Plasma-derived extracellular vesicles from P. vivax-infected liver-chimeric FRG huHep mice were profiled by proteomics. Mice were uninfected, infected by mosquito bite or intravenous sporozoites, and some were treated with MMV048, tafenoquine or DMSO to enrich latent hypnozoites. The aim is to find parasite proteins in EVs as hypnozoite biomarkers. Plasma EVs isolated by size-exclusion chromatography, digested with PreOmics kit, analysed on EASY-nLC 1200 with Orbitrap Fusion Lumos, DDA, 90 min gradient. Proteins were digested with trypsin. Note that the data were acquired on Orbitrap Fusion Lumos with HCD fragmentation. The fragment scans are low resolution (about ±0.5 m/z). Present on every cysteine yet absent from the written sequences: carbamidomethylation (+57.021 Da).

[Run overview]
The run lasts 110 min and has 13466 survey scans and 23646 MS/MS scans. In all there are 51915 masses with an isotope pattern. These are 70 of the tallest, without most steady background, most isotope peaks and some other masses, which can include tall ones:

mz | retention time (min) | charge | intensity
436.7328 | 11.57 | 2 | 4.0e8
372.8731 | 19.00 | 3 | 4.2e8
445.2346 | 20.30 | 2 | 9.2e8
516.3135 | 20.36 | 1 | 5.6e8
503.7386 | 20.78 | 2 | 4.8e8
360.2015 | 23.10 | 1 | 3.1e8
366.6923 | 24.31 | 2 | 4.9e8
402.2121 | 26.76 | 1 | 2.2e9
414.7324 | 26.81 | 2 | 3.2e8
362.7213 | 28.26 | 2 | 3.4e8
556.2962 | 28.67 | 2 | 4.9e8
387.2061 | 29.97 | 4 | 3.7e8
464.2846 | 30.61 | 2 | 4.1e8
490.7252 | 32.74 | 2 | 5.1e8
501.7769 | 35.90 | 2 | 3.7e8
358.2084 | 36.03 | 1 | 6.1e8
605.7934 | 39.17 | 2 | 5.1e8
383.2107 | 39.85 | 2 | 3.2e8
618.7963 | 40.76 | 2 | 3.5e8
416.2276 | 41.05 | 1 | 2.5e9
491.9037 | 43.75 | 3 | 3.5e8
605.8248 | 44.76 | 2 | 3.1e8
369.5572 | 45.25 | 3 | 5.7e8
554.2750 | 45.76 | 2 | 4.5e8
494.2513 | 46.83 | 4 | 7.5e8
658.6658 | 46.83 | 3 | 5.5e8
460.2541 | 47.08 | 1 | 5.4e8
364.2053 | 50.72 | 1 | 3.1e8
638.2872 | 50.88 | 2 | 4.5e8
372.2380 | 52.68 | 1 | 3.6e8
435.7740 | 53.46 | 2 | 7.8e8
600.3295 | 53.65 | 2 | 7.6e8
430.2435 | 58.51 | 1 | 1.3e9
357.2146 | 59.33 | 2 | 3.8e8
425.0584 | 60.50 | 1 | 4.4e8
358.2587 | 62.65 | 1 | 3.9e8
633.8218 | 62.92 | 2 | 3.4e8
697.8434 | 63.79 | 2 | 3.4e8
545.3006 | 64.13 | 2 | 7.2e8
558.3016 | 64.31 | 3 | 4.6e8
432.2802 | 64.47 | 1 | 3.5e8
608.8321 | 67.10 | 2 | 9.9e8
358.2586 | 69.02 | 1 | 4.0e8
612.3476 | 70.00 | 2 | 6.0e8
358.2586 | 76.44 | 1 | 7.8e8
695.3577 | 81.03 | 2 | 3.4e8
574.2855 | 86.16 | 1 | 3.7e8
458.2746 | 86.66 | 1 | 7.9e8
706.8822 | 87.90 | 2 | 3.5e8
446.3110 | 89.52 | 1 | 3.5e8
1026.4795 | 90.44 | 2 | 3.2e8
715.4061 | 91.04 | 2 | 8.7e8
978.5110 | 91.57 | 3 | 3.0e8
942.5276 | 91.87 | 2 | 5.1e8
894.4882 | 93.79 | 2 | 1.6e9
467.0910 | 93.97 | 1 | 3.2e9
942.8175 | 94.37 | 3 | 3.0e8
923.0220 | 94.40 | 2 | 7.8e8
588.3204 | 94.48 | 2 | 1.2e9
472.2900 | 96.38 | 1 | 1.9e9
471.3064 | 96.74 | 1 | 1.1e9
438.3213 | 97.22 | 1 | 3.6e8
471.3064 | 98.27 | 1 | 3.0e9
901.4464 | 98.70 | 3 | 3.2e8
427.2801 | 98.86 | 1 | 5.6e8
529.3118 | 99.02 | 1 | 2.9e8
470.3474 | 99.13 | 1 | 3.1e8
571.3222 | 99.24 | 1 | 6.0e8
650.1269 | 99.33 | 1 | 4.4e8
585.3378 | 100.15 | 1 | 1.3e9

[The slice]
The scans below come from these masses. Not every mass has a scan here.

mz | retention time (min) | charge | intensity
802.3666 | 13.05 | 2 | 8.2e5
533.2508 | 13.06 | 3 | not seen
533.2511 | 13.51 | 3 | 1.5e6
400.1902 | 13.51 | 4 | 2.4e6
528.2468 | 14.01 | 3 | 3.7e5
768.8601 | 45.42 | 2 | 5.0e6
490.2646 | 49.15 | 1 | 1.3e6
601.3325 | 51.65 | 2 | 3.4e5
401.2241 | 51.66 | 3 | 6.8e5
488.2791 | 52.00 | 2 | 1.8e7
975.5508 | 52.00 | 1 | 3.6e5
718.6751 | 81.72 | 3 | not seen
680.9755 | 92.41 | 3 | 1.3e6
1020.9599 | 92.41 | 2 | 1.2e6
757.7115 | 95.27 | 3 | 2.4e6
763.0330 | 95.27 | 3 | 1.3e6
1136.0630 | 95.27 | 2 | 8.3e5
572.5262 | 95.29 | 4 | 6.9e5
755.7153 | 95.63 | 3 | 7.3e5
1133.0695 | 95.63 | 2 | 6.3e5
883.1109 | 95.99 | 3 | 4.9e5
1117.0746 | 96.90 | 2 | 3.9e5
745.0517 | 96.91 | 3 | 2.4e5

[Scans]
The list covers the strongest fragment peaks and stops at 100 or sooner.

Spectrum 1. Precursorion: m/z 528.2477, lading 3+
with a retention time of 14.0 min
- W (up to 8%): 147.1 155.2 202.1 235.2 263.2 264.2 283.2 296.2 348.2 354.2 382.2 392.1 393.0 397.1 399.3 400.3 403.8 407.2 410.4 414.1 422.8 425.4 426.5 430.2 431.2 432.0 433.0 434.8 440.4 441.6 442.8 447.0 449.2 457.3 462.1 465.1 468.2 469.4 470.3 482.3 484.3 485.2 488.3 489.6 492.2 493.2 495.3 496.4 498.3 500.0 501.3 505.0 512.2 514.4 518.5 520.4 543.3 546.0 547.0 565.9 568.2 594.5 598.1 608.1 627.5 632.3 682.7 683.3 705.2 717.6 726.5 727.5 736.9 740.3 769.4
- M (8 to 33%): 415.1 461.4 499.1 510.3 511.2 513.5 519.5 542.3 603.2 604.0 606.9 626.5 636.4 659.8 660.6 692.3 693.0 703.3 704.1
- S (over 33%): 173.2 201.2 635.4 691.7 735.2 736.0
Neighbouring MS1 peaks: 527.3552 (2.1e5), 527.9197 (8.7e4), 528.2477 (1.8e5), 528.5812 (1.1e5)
Hits:
#1 LSIGEGQ(deam)QHHM(ox)GGSK | likely, 75%
#2 LSIGEGQQ(deam)HHM(ox)GGSK | long shot, 25%
Fragment ions for the first candidate: 635.4 y12^2, 691.7 y13^2, 735.2 y14^2, 173.2 a2, 201.2 b2, 542.3 y10^2, 606.9 y11^2, 348.2 y4, 632.3 y6, 147.1 y1, 769.4 y7

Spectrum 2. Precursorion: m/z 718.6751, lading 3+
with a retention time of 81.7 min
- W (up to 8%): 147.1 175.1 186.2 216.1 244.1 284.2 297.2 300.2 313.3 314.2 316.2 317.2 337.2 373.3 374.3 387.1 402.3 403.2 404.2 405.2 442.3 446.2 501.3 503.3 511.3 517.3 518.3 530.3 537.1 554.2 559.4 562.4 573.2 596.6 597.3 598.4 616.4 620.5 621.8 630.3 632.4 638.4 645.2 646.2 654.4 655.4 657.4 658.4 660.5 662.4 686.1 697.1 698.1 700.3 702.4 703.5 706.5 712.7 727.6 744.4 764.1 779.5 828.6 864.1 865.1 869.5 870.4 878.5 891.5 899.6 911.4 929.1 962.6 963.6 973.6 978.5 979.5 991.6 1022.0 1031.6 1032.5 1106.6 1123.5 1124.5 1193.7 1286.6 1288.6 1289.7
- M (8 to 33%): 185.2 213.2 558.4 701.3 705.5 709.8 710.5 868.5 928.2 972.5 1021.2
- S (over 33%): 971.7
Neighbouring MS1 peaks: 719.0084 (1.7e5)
Hits: no peptide assigned

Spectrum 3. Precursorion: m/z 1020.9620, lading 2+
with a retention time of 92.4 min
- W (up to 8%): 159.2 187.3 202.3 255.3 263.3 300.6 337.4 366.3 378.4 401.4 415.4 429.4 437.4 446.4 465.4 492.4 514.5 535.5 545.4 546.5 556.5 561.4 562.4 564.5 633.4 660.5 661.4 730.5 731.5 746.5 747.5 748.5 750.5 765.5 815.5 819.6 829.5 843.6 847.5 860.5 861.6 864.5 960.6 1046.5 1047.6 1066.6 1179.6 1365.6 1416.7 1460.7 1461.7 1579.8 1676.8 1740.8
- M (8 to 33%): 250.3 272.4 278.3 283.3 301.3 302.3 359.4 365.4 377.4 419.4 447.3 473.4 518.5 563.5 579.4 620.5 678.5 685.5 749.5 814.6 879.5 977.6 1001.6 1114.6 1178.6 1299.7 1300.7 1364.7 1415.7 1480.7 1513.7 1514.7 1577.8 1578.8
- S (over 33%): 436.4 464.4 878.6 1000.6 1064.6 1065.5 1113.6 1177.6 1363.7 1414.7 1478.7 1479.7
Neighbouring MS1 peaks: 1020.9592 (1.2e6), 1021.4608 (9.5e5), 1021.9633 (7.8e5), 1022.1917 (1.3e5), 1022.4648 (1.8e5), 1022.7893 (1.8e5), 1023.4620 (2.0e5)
Hits:
#1 VSNYVDWLWEEM(ox)NSPR | near certain, 99%
Fragment ions: 1064.6 y8, 1478.7 y11, 1177.6 y9, 878.6 y7, 1479.7 y11 13C, 1065.5 y8 13C, 464.4 b4, 1363.7 y10, 436.4 a4, 301.3 b3, 1577.8 y12, 1178.6 y9 13C, 749.5 y6, 1364.7 y10 13C, 272.4 y2, 1578.8 y12 13C, 879.5 y7 13C, 620.5 y5, 283.3 b3-H2O, 359.4 y3, 678.5 b6, 473.4 y4, 447.3 b4-NH3, 563.5 b5, 977.6 b8, 864.5 b7, 1047.6 y8-NH3, 861.6 y7-NH3, 465.4 b4 13C, 535.5 a5, 1461.7 y11-NH3, 750.5 y6 13C, 446.4 b4-H2O, 860.5 y7-H2O, 661.4 b6-NH3, 660.5 b6-H2O, 847.5 b7-NH3, 960.6 b8-NH3, 546.5 b5-NH3, 1046.5 y8-H2O, 1460.7 y11-H2O, 255.3 y2-NH3, 187.3 b2, 545.4 b5-H2O

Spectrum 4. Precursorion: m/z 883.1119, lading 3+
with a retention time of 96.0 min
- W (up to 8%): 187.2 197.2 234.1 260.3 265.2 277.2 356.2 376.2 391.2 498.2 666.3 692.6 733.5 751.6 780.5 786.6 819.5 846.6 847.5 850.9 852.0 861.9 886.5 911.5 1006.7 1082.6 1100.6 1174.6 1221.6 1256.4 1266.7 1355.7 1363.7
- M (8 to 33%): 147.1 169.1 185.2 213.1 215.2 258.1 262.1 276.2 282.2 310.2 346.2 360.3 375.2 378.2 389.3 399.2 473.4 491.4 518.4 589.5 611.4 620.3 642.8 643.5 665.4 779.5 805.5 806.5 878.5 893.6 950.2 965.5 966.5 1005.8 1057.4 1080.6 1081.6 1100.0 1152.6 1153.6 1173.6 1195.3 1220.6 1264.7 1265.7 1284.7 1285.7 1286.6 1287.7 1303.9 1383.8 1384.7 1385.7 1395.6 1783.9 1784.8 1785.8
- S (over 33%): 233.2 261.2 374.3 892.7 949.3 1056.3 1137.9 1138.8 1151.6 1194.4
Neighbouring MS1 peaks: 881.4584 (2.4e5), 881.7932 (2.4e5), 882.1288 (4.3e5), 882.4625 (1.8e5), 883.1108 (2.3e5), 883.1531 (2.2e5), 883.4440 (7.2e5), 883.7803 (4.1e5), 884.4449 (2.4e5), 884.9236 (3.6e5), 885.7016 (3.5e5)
Hits:
#1 M(ox)LIYTILPDGEVIADSVNFEIEK and a sodium ion in place of a proton (+21.982 Da), position not fixed by the fragments | very likely, 90%
Fragment ions: 1137.9 y20^2, 374.3 b3, 261.2 b2, 233.2 a2, 892.7 y16^2, 1151.6 y10, 1194.4 y21^2, 1056.3 y19^2, 949.3 y17^2, 1080.6 y9, 1783.9 y16, 1152.6 y10 13C, 1784.8 y16 13C, 1284.7 b11, 965.5 y8, 1005.8 y18^2, 375.2 b3 13C, 1285.7 b11 13C, 1383.8 b12, 779.5 y6, 1264.7 y11, 389.3 y3, 1081.6 y9 13C, 147.1 y1, 276.2 y2, 1265.7 y11 13C, 258.1 y2-H2O, 1384.7 b12 13C, 518.4 y4, 966.5 y8 13C, 642.8 b11^2, 878.5 y7, 346.2 a3, 665.4 y5, 620.3 b5-H2O, 733.5 b6-H2O, 786.6 y14^2, 780.5 y6 13C, 692.6 b12^2, 751.6 b6, 847.5 b7-NH3, 1363.7 y12, 846.6 b7-H2O, 356.2 b3-H2O

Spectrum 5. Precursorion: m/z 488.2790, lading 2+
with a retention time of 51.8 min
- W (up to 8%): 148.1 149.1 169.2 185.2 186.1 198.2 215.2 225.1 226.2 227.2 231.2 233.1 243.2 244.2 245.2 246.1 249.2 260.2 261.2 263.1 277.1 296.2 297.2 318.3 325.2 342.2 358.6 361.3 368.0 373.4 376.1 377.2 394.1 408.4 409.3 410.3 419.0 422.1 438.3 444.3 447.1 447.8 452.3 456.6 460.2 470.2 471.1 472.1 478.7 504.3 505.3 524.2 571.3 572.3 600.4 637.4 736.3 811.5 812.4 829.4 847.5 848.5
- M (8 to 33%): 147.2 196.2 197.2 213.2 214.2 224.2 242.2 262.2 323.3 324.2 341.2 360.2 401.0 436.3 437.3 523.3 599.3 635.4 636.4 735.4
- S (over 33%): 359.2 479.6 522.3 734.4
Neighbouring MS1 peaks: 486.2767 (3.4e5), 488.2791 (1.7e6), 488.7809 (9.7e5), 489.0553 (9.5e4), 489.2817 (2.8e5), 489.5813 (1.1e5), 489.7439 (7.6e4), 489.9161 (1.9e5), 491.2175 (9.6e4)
Hits:
#1 QIVLYPDK | near certain, 99%
Fragment ions: 479.6 parent-H2O^2, 359.2 y3, 522.3 y4, 734.4 y6, 214.2 a2, 635.4 y5, 735.4 y6 13C, 324.2 b3-NH3, 147.2 y1, 224.2 b2-H2O, 523.3 y4 13C, 360.2 y3 13C, 636.4 y5 13C, 436.3 b4-H2O, 323.3 b3-H2O, 599.3 b5-H2O, 341.2 b3, 242.2 b2, 262.2 y2, 811.5 b7-H2O, 504.3 y4-H2O, 847.5 y7, 245.2 y2-NH3, 244.2 y2-H2O, 848.5 y7 13C

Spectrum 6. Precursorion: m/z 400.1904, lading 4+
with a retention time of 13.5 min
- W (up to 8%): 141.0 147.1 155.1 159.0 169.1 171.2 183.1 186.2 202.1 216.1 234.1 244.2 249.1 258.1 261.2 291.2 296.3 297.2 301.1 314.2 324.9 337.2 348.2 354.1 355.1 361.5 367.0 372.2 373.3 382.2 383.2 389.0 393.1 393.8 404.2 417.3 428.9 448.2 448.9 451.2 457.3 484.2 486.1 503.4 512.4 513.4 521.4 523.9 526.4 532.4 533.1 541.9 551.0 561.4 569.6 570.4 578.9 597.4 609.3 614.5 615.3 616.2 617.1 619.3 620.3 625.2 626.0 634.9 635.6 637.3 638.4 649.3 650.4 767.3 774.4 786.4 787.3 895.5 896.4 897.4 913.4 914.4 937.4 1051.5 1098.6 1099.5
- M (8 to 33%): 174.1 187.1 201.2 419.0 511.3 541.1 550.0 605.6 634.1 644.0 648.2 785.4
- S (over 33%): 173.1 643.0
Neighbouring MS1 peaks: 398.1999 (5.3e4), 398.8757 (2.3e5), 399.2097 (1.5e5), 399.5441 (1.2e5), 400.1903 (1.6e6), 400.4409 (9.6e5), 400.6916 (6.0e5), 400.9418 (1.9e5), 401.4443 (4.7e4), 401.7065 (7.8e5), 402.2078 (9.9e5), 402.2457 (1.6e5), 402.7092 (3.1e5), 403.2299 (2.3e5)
Hits:
#1 LSIGEGQQHHM(diox)GGSK | very likely, 90%
Fragment ions: 173.1 a2, 643.0 y12^2, 550.0 y10^2, 648.2 y6, 634.1 y12-H2O^2 or y12-NH3^2, 201.2 b2, 511.3 y5, 785.4 y7, 541.1 y10-H2O^2 or y10-NH3^2, 605.6 y11-H2O^2 or y11-NH3^2, 348.2 y4, 649.3 y6 13C, 614.5 y11^2, 147.1 y1, 786.4 y7 13C, 913.4 y8, 234.1 y2, 183.1 b2-H2O, 291.2 y3, 521.4 y9^2, 1098.6 y10, 216.1 y2-H2O, 914.4 y8 13C, 1099.5 y10 13C

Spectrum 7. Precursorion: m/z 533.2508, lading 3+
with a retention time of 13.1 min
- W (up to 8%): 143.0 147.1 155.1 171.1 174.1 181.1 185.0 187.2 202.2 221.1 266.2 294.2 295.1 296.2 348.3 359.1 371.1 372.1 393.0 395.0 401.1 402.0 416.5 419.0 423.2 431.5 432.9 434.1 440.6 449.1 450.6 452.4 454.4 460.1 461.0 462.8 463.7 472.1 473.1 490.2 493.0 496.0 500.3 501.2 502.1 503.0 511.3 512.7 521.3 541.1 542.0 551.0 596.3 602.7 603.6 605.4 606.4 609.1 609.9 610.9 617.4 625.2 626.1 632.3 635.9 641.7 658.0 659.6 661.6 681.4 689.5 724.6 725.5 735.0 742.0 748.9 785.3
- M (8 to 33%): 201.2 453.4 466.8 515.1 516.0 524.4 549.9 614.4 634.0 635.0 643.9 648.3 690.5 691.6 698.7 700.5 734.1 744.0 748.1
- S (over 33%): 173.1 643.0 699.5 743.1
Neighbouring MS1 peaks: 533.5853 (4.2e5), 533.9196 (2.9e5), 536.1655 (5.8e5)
The same neutral mass as scan 6, in a different charge state and at about the same time. Shared peaks include scan 6's b2, y1, y5, y6, y7, y10^2, y11^2 and y12^2.
Hits:
#1 LSIGEGQQHHM(diox)GGSK | very likely, 85%
Fragment ions: 643.0 y12^2, 743.1 y14^2, 699.5 y13^2, 173.1 a2, 201.2 b2, 549.9 y10^2, 634.0 y12-H2O^2, 466.8 y13^3 or b9-H2O^2, 690.5 y13-H2O^2, 614.4 y11^2, 648.3 y6, 511.3 y5, 785.3 y7, 147.1 y1, 500.3 b5

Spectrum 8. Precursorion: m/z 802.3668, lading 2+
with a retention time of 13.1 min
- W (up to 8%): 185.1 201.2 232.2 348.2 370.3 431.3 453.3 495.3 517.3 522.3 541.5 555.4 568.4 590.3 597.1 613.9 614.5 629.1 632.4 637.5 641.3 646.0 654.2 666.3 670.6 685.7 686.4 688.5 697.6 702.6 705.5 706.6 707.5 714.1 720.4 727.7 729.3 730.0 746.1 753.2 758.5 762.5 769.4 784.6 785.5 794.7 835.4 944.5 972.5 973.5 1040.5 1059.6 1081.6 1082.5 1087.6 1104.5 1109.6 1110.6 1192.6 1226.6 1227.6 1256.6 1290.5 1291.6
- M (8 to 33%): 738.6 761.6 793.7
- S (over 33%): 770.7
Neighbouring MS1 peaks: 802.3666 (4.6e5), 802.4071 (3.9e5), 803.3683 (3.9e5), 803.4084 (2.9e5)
Hits:
#1 LSIGEGQQHHM(ox)GGSK with a sodium ion in place of a proton (+21.982 Da); the site is not settled | very likely, 90%
Fragment ions: 793.7 parent-H2O^2, 702.6 y13^2, 972.5 b9, 646.0 y12^2, 1109.6 b10, 348.2 y4, 522.3 b5, 632.4 y6, 1081.6 a10, 495.3 y5, 973.5 b9 13C, 1110.6 b10 13C

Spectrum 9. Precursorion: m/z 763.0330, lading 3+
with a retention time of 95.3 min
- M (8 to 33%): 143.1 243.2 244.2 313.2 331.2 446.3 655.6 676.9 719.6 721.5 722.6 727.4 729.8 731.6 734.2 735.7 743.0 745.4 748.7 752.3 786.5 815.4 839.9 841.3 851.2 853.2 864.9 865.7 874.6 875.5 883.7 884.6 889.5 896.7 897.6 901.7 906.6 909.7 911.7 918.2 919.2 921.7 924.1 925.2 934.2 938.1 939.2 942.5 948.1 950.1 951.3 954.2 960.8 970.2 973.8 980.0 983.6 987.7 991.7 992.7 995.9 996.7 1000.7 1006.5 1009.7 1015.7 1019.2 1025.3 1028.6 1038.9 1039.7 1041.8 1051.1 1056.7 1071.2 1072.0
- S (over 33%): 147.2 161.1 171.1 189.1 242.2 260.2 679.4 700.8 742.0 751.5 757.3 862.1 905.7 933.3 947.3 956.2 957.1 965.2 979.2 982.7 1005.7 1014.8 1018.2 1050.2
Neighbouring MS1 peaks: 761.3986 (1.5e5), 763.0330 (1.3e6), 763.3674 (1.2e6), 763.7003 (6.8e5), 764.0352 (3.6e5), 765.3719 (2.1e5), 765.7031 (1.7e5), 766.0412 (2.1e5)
Hits:
#1 STAAM(ox)STYTGIFTDQVLSVLK with a calcium ion in place of two protons (+37.947 Da); the site is not settled | very likely, 90%
Fragment ions: 242.2 y2-H2O or b3-H2O, 1014.8 y18^2 or b19^2, 905.7 y16^2, 965.2 b18^2, 260.2 y2 or b3, 956.2 b18-H2O^2, 147.2 y1, 1050.2 y19^2, 189.1 b2, 757.3 parent-H2O^3, 161.1 a2, 1005.7 b19-H2O^2 or y18-H2O^2, 862.1 y15^2, 751.5 b14^2, 979.2 y17^2, 679.4 y12^2, 331.2 b4, 815.4 b15^2, 1071.2 b20^2, 786.5 y7, 864.9 b16^2, 313.2 b4-H2O, 446.3 y4

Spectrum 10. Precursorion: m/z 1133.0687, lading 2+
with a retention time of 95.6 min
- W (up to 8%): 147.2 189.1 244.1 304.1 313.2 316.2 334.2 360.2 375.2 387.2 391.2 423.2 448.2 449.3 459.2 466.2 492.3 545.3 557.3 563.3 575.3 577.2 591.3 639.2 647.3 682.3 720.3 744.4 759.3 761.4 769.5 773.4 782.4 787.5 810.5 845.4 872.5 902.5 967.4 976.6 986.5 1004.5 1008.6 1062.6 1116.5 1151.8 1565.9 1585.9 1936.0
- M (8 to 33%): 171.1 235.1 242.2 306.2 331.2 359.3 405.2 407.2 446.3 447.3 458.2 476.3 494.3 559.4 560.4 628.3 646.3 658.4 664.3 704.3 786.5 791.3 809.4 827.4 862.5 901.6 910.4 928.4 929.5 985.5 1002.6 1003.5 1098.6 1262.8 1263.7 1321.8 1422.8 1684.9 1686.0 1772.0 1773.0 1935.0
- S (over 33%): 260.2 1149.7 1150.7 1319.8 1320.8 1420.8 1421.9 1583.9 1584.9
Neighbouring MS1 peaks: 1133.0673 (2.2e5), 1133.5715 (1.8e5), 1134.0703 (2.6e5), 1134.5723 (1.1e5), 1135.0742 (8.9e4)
Compared with scan 9, this peptide measures about 21.95 Da lighter. Shared peaks include scan 9's b2, b4, y1, y4 and y7.
Hits:
#1 STAAM(diox)STYTGIFTDQVLSVLK | very likely, 90%
Fragment ions: 1420.8 y13, 1149.7 y10, 1319.8 y12, 1421.9 y13 13C, 1583.9 y14, 1320.8 y12 13C, 1150.7 y10 13C, 1584.9 y14 13C, 260.2 y2, 446.3 y4, 559.4 y5, 1002.6 y9, 1772.0 y16, 242.2 b3-H2O or y2-H2O, 1684.9 y15, 1686.0 y15 13C, 476.3 b5-H2O, 786.5 y7, 494.3 b5, 1262.8 y11, 331.2 b4, 1773.0 y16 13C, 664.3 b7-H2O, 901.6 y8, 658.4 y6, 1935.0 y17, 1098.6 b11-H2O, 171.1 b2-H2O, 928.4 b9-H2O, 1263.7 y11 13C, 359.3 y3, 447.3 y4 13C, 827.4 b8-H2O, 560.4 y5 13C, 985.5 b10-H2O or y9-NH3, 466.2 a5, 1565.9 y14-H2O, 147.2 y1, 682.3 b7, 313.2 b4-H2O, 787.5 y7 13C, 563.3 b6-H2O, 845.4 b8, 1936.0 y17 13C, 769.5 y7-NH3, 1116.5 b11, 902.5 y8 13C, 189.1 b2, 575.3 y10^2

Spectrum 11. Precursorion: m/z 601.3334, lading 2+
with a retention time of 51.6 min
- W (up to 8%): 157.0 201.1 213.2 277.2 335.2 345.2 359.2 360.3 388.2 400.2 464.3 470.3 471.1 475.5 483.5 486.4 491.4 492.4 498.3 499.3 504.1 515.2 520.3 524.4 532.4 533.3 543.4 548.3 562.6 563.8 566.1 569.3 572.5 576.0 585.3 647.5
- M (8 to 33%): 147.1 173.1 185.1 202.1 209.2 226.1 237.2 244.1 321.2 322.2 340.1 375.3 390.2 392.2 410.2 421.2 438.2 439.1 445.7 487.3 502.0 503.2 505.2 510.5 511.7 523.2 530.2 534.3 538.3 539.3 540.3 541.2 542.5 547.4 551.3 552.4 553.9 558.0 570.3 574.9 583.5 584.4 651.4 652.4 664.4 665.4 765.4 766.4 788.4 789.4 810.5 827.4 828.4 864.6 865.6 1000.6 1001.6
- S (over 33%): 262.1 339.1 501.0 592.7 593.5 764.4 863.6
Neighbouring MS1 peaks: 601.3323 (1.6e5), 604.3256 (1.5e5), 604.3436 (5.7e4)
Hits:
#1 SNHVLIYLDK | near certain, 99%
Fragment ions: 501.0 y8^2, 764.4 y6, 592.7 parent-H2O^2, 339.1 b3, 863.6 y7, 262.1 y2, 438.2 b4, 147.1 y1, 765.4 y6 13C, 538.3 y4, 551.3 b5, 664.4 b6, 321.2 b3-H2O, 864.6 y7 13C, 1000.6 y8, 375.3 y3, 202.1 b2, 827.4 b7, 651.4 y5, 558.0 y9^2, 244.1 y2-H2O, 439.1 b4 13C, 421.2 b4-NH3, 185.1 b2-NH3, 665.4 b6 13C, 1001.6 y8 13C, 410.2 a4, 534.3 b5-NH3, 810.5 b7-NH3, 520.3 y4-H2O

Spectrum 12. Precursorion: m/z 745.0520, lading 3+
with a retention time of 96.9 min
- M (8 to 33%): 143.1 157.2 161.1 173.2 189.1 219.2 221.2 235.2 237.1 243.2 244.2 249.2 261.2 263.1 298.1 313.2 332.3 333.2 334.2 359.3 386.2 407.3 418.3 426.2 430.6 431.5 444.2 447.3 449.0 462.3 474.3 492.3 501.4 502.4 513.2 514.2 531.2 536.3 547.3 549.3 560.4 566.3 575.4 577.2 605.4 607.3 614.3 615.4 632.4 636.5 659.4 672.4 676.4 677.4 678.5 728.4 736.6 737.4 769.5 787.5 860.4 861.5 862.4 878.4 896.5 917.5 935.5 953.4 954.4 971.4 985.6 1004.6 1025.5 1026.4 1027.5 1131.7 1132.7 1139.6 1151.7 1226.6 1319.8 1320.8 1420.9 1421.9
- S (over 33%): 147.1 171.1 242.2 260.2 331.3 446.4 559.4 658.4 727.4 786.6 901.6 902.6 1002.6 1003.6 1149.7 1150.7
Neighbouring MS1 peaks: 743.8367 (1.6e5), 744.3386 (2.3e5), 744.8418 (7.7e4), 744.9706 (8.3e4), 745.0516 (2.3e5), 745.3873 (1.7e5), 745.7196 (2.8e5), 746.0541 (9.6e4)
Against scan 10, this peptide measures about 31.99 Da lighter. The peaks in common include scan 10's y6, y7, y8, y9, y10, y10^2, y12 and y13. Shifted by that mass: scan 10's b5 to 462.3.
Hits:
#1 STAAMSTYTGIFTDQVLSVLK | near certain, 99%
Fragment ions: 1149.7 y10, 1002.6 y9, 901.6 y8, 1150.7 y10 13C, 446.4 y4, 242.2 y2-H2O or b3-H2O, 260.2 b3 or y2, 559.4 y5, 1003.6 y9 13C, 147.1 y1, 658.4 y6, 331.3 b4, 786.6 y7, 171.1 b2-H2O, 902.6 y8 13C, 953.4 b10-H2O, 189.1 b2, 560.4 y5 13C, 659.4 y6 13C, 447.3 y4 13C, 462.3 b5, 161.1 a2, 1319.8 y12, 359.3 y3, 1320.8 y12 13C, 787.5 y7 13C, 313.2 b4-H2O, 444.2 b5-H2O, 954.4 b10-H2O 13C, 769.5 y7-NH3, 1420.9 y13, 1421.9 y13 13C, 971.4 b10, 531.2 b6-H2O, 985.6 y9-NH3, 549.3 b6, 575.4 y10^2, 607.3 b12-H2O^2

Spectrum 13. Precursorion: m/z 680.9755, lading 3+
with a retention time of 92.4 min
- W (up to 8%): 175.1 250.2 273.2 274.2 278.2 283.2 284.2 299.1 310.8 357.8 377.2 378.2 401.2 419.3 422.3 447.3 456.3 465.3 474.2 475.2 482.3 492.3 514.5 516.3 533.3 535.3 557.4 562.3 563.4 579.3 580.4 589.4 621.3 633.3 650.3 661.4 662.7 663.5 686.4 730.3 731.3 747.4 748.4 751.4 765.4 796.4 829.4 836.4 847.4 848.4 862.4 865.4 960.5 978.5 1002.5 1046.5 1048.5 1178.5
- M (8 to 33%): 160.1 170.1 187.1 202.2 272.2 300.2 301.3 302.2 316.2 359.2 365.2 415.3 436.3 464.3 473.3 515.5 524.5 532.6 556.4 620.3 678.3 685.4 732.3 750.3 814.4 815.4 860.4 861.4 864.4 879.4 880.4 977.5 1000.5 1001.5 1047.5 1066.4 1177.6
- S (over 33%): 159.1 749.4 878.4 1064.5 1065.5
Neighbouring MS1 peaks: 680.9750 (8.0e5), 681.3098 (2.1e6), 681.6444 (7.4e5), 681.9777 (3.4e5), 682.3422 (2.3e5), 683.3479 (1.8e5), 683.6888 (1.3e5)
Same neutral mass as scan 3, in a different charge state and at about the same time. Shared peaks include scan 3's y2, y3, y4, y5, y6, y7, y8 and y9.
Hits:
#1 VSNYVDWLWEEM(ox)NSPR | near certain, 99%
Fragment ions: 159.1 immonium W, 1064.5 y8, 878.4 y7, 749.4 y6, 1065.5 y8 13C, 272.2 y2, 879.4 y7 13C, 620.3 y5, 464.3 b4, 473.3 y4, 187.1 b2, 750.3 y6 13C, 678.3 b6, 861.4 y7-NH3, 359.2 y3, 977.5 b8, 864.4 b7, 1047.5 y8-NH3, 436.3 a4, 301.3 b3, 860.4 y7-H2O, 532.6 y8^2, 1177.6 y9, 732.3 y6-NH3, 563.4 b5, 978.5 b8 13C, 847.4 b7-NH3, 865.4 b7 13C, 456.3 y4-NH3, 1046.5 y8-H2O, 862.4 y7-NH3 13C, 621.3 y5 13C, 474.2 y4 13C, 175.1 y1, 1048.5 y8-NH3 13C, 283.2 b3-H2O, 589.4 y9^2, 1178.5 y9 13C, 465.3 b4 13C, 848.4 b7-NH3 13C

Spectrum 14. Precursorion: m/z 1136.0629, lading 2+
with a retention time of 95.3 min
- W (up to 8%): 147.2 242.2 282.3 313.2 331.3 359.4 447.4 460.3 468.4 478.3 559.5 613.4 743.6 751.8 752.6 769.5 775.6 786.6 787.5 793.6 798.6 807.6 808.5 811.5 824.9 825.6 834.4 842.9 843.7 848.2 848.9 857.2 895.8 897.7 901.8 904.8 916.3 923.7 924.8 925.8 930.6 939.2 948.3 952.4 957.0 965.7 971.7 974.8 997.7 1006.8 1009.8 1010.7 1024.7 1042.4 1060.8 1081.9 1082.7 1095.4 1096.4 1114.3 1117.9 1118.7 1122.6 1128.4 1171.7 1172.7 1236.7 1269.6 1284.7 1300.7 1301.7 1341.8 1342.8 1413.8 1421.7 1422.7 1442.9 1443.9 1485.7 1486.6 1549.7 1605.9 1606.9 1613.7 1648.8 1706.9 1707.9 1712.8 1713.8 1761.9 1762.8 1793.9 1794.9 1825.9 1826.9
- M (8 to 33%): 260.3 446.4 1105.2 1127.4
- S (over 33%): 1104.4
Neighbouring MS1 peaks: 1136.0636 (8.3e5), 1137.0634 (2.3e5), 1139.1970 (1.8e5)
Compared with scan 9, this peptide measures about 15.97 Da lighter. Recurring here: scan 9's b4, y1, y4 and y7.
Hits:
#1 STAAM(ox)STYTGIFTDQVLSVLK and a sodium ion in place of a proton (+21.982 Da), position not fixed by the fragments | very likely, 90%
Fragment ions: 260.3 y2 or b3, 446.4 y4, 1127.4 parent-H2O^2, 1442.9 y13, 1485.7 b14, 786.6 y7, 359.4 y3, 1341.8 y12, 559.5 y5, 331.3 b4, 1605.9 y14, 1171.7 y10, 147.2 y1, 1793.9 y16, 1486.6 b14 13C, 1342.8 y12 13C, 1443.9 y13 13C, 1082.7 b11-H2O, 1606.9 y14 13C, 1825.9 b17, 1706.9 y15, 1794.9 y16 13C, 1172.7 y10 13C, 1712.8 b16, 1707.9 y15 13C, 787.5 y7 13C, 1024.7 y9, 313.2 b4-H2O, 1613.7 b15, 1713.8 b16 13C, 1826.9 b17 13C, 447.4 y4 13C

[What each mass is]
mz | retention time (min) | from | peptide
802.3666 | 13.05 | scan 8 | LSIGEGQQHHM(ox)GGSK with a sodium ion in place of a proton (+21.982 Da); the site is not settled
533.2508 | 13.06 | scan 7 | LSIGEGQQHHM(diox)GGSK
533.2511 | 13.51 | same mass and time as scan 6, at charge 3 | LSIGEGQQHHM(diox)GGSK
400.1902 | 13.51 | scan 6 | LSIGEGQQHHM(diox)GGSK
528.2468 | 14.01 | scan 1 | LSIGEGQ(deam)QHHM(ox)GGSK (site uncertain)
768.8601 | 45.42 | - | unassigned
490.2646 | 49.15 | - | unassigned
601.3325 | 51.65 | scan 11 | SNHVLIYLDK
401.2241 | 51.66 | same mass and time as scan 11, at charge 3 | SNHVLIYLDK
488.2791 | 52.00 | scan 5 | QIVLYPDK
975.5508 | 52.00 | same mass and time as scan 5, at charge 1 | QIVLYPDK
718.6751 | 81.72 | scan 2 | unassigned
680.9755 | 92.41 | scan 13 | VSNYVDWLWEEM(ox)NSPR
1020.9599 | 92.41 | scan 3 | VSNYVDWLWEEM(ox)NSPR
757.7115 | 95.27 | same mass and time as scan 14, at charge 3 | STAAM(ox)STYTGIFTDQVLSVLK with a sodium ion in place of a proton (+21.982 Da) (unlocalised)
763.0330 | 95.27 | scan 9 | STAAM(ox)STYTGIFTDQVLSVLK with a calcium ion in place of two protons (+37.947 Da) (unlocalised)
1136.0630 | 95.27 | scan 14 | STAAM(ox)STYTGIFTDQVLSVLK + a sodium ion in place of a proton (+21.982 Da) (site open)
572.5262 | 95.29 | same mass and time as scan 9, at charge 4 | STAAM(ox)STYTGIFTDQVLSVLK with a calcium ion in place of two protons (+37.947 Da) (unlocalised)
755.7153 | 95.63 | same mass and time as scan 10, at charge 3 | STAAM(diox)STYTGIFTDQVLSVLK
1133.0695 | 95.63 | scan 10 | STAAM(diox)STYTGIFTDQVLSVLK
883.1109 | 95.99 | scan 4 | M(ox)LIYTILPDGEVIADSVNFEIEK with a sodium ion in place of a proton (+21.982 Da); the site is not settled
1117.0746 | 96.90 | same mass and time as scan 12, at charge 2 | STAAMSTYTGIFTDQVLSVLK
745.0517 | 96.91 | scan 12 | STAAMSTYTGIFTDQVLSVLK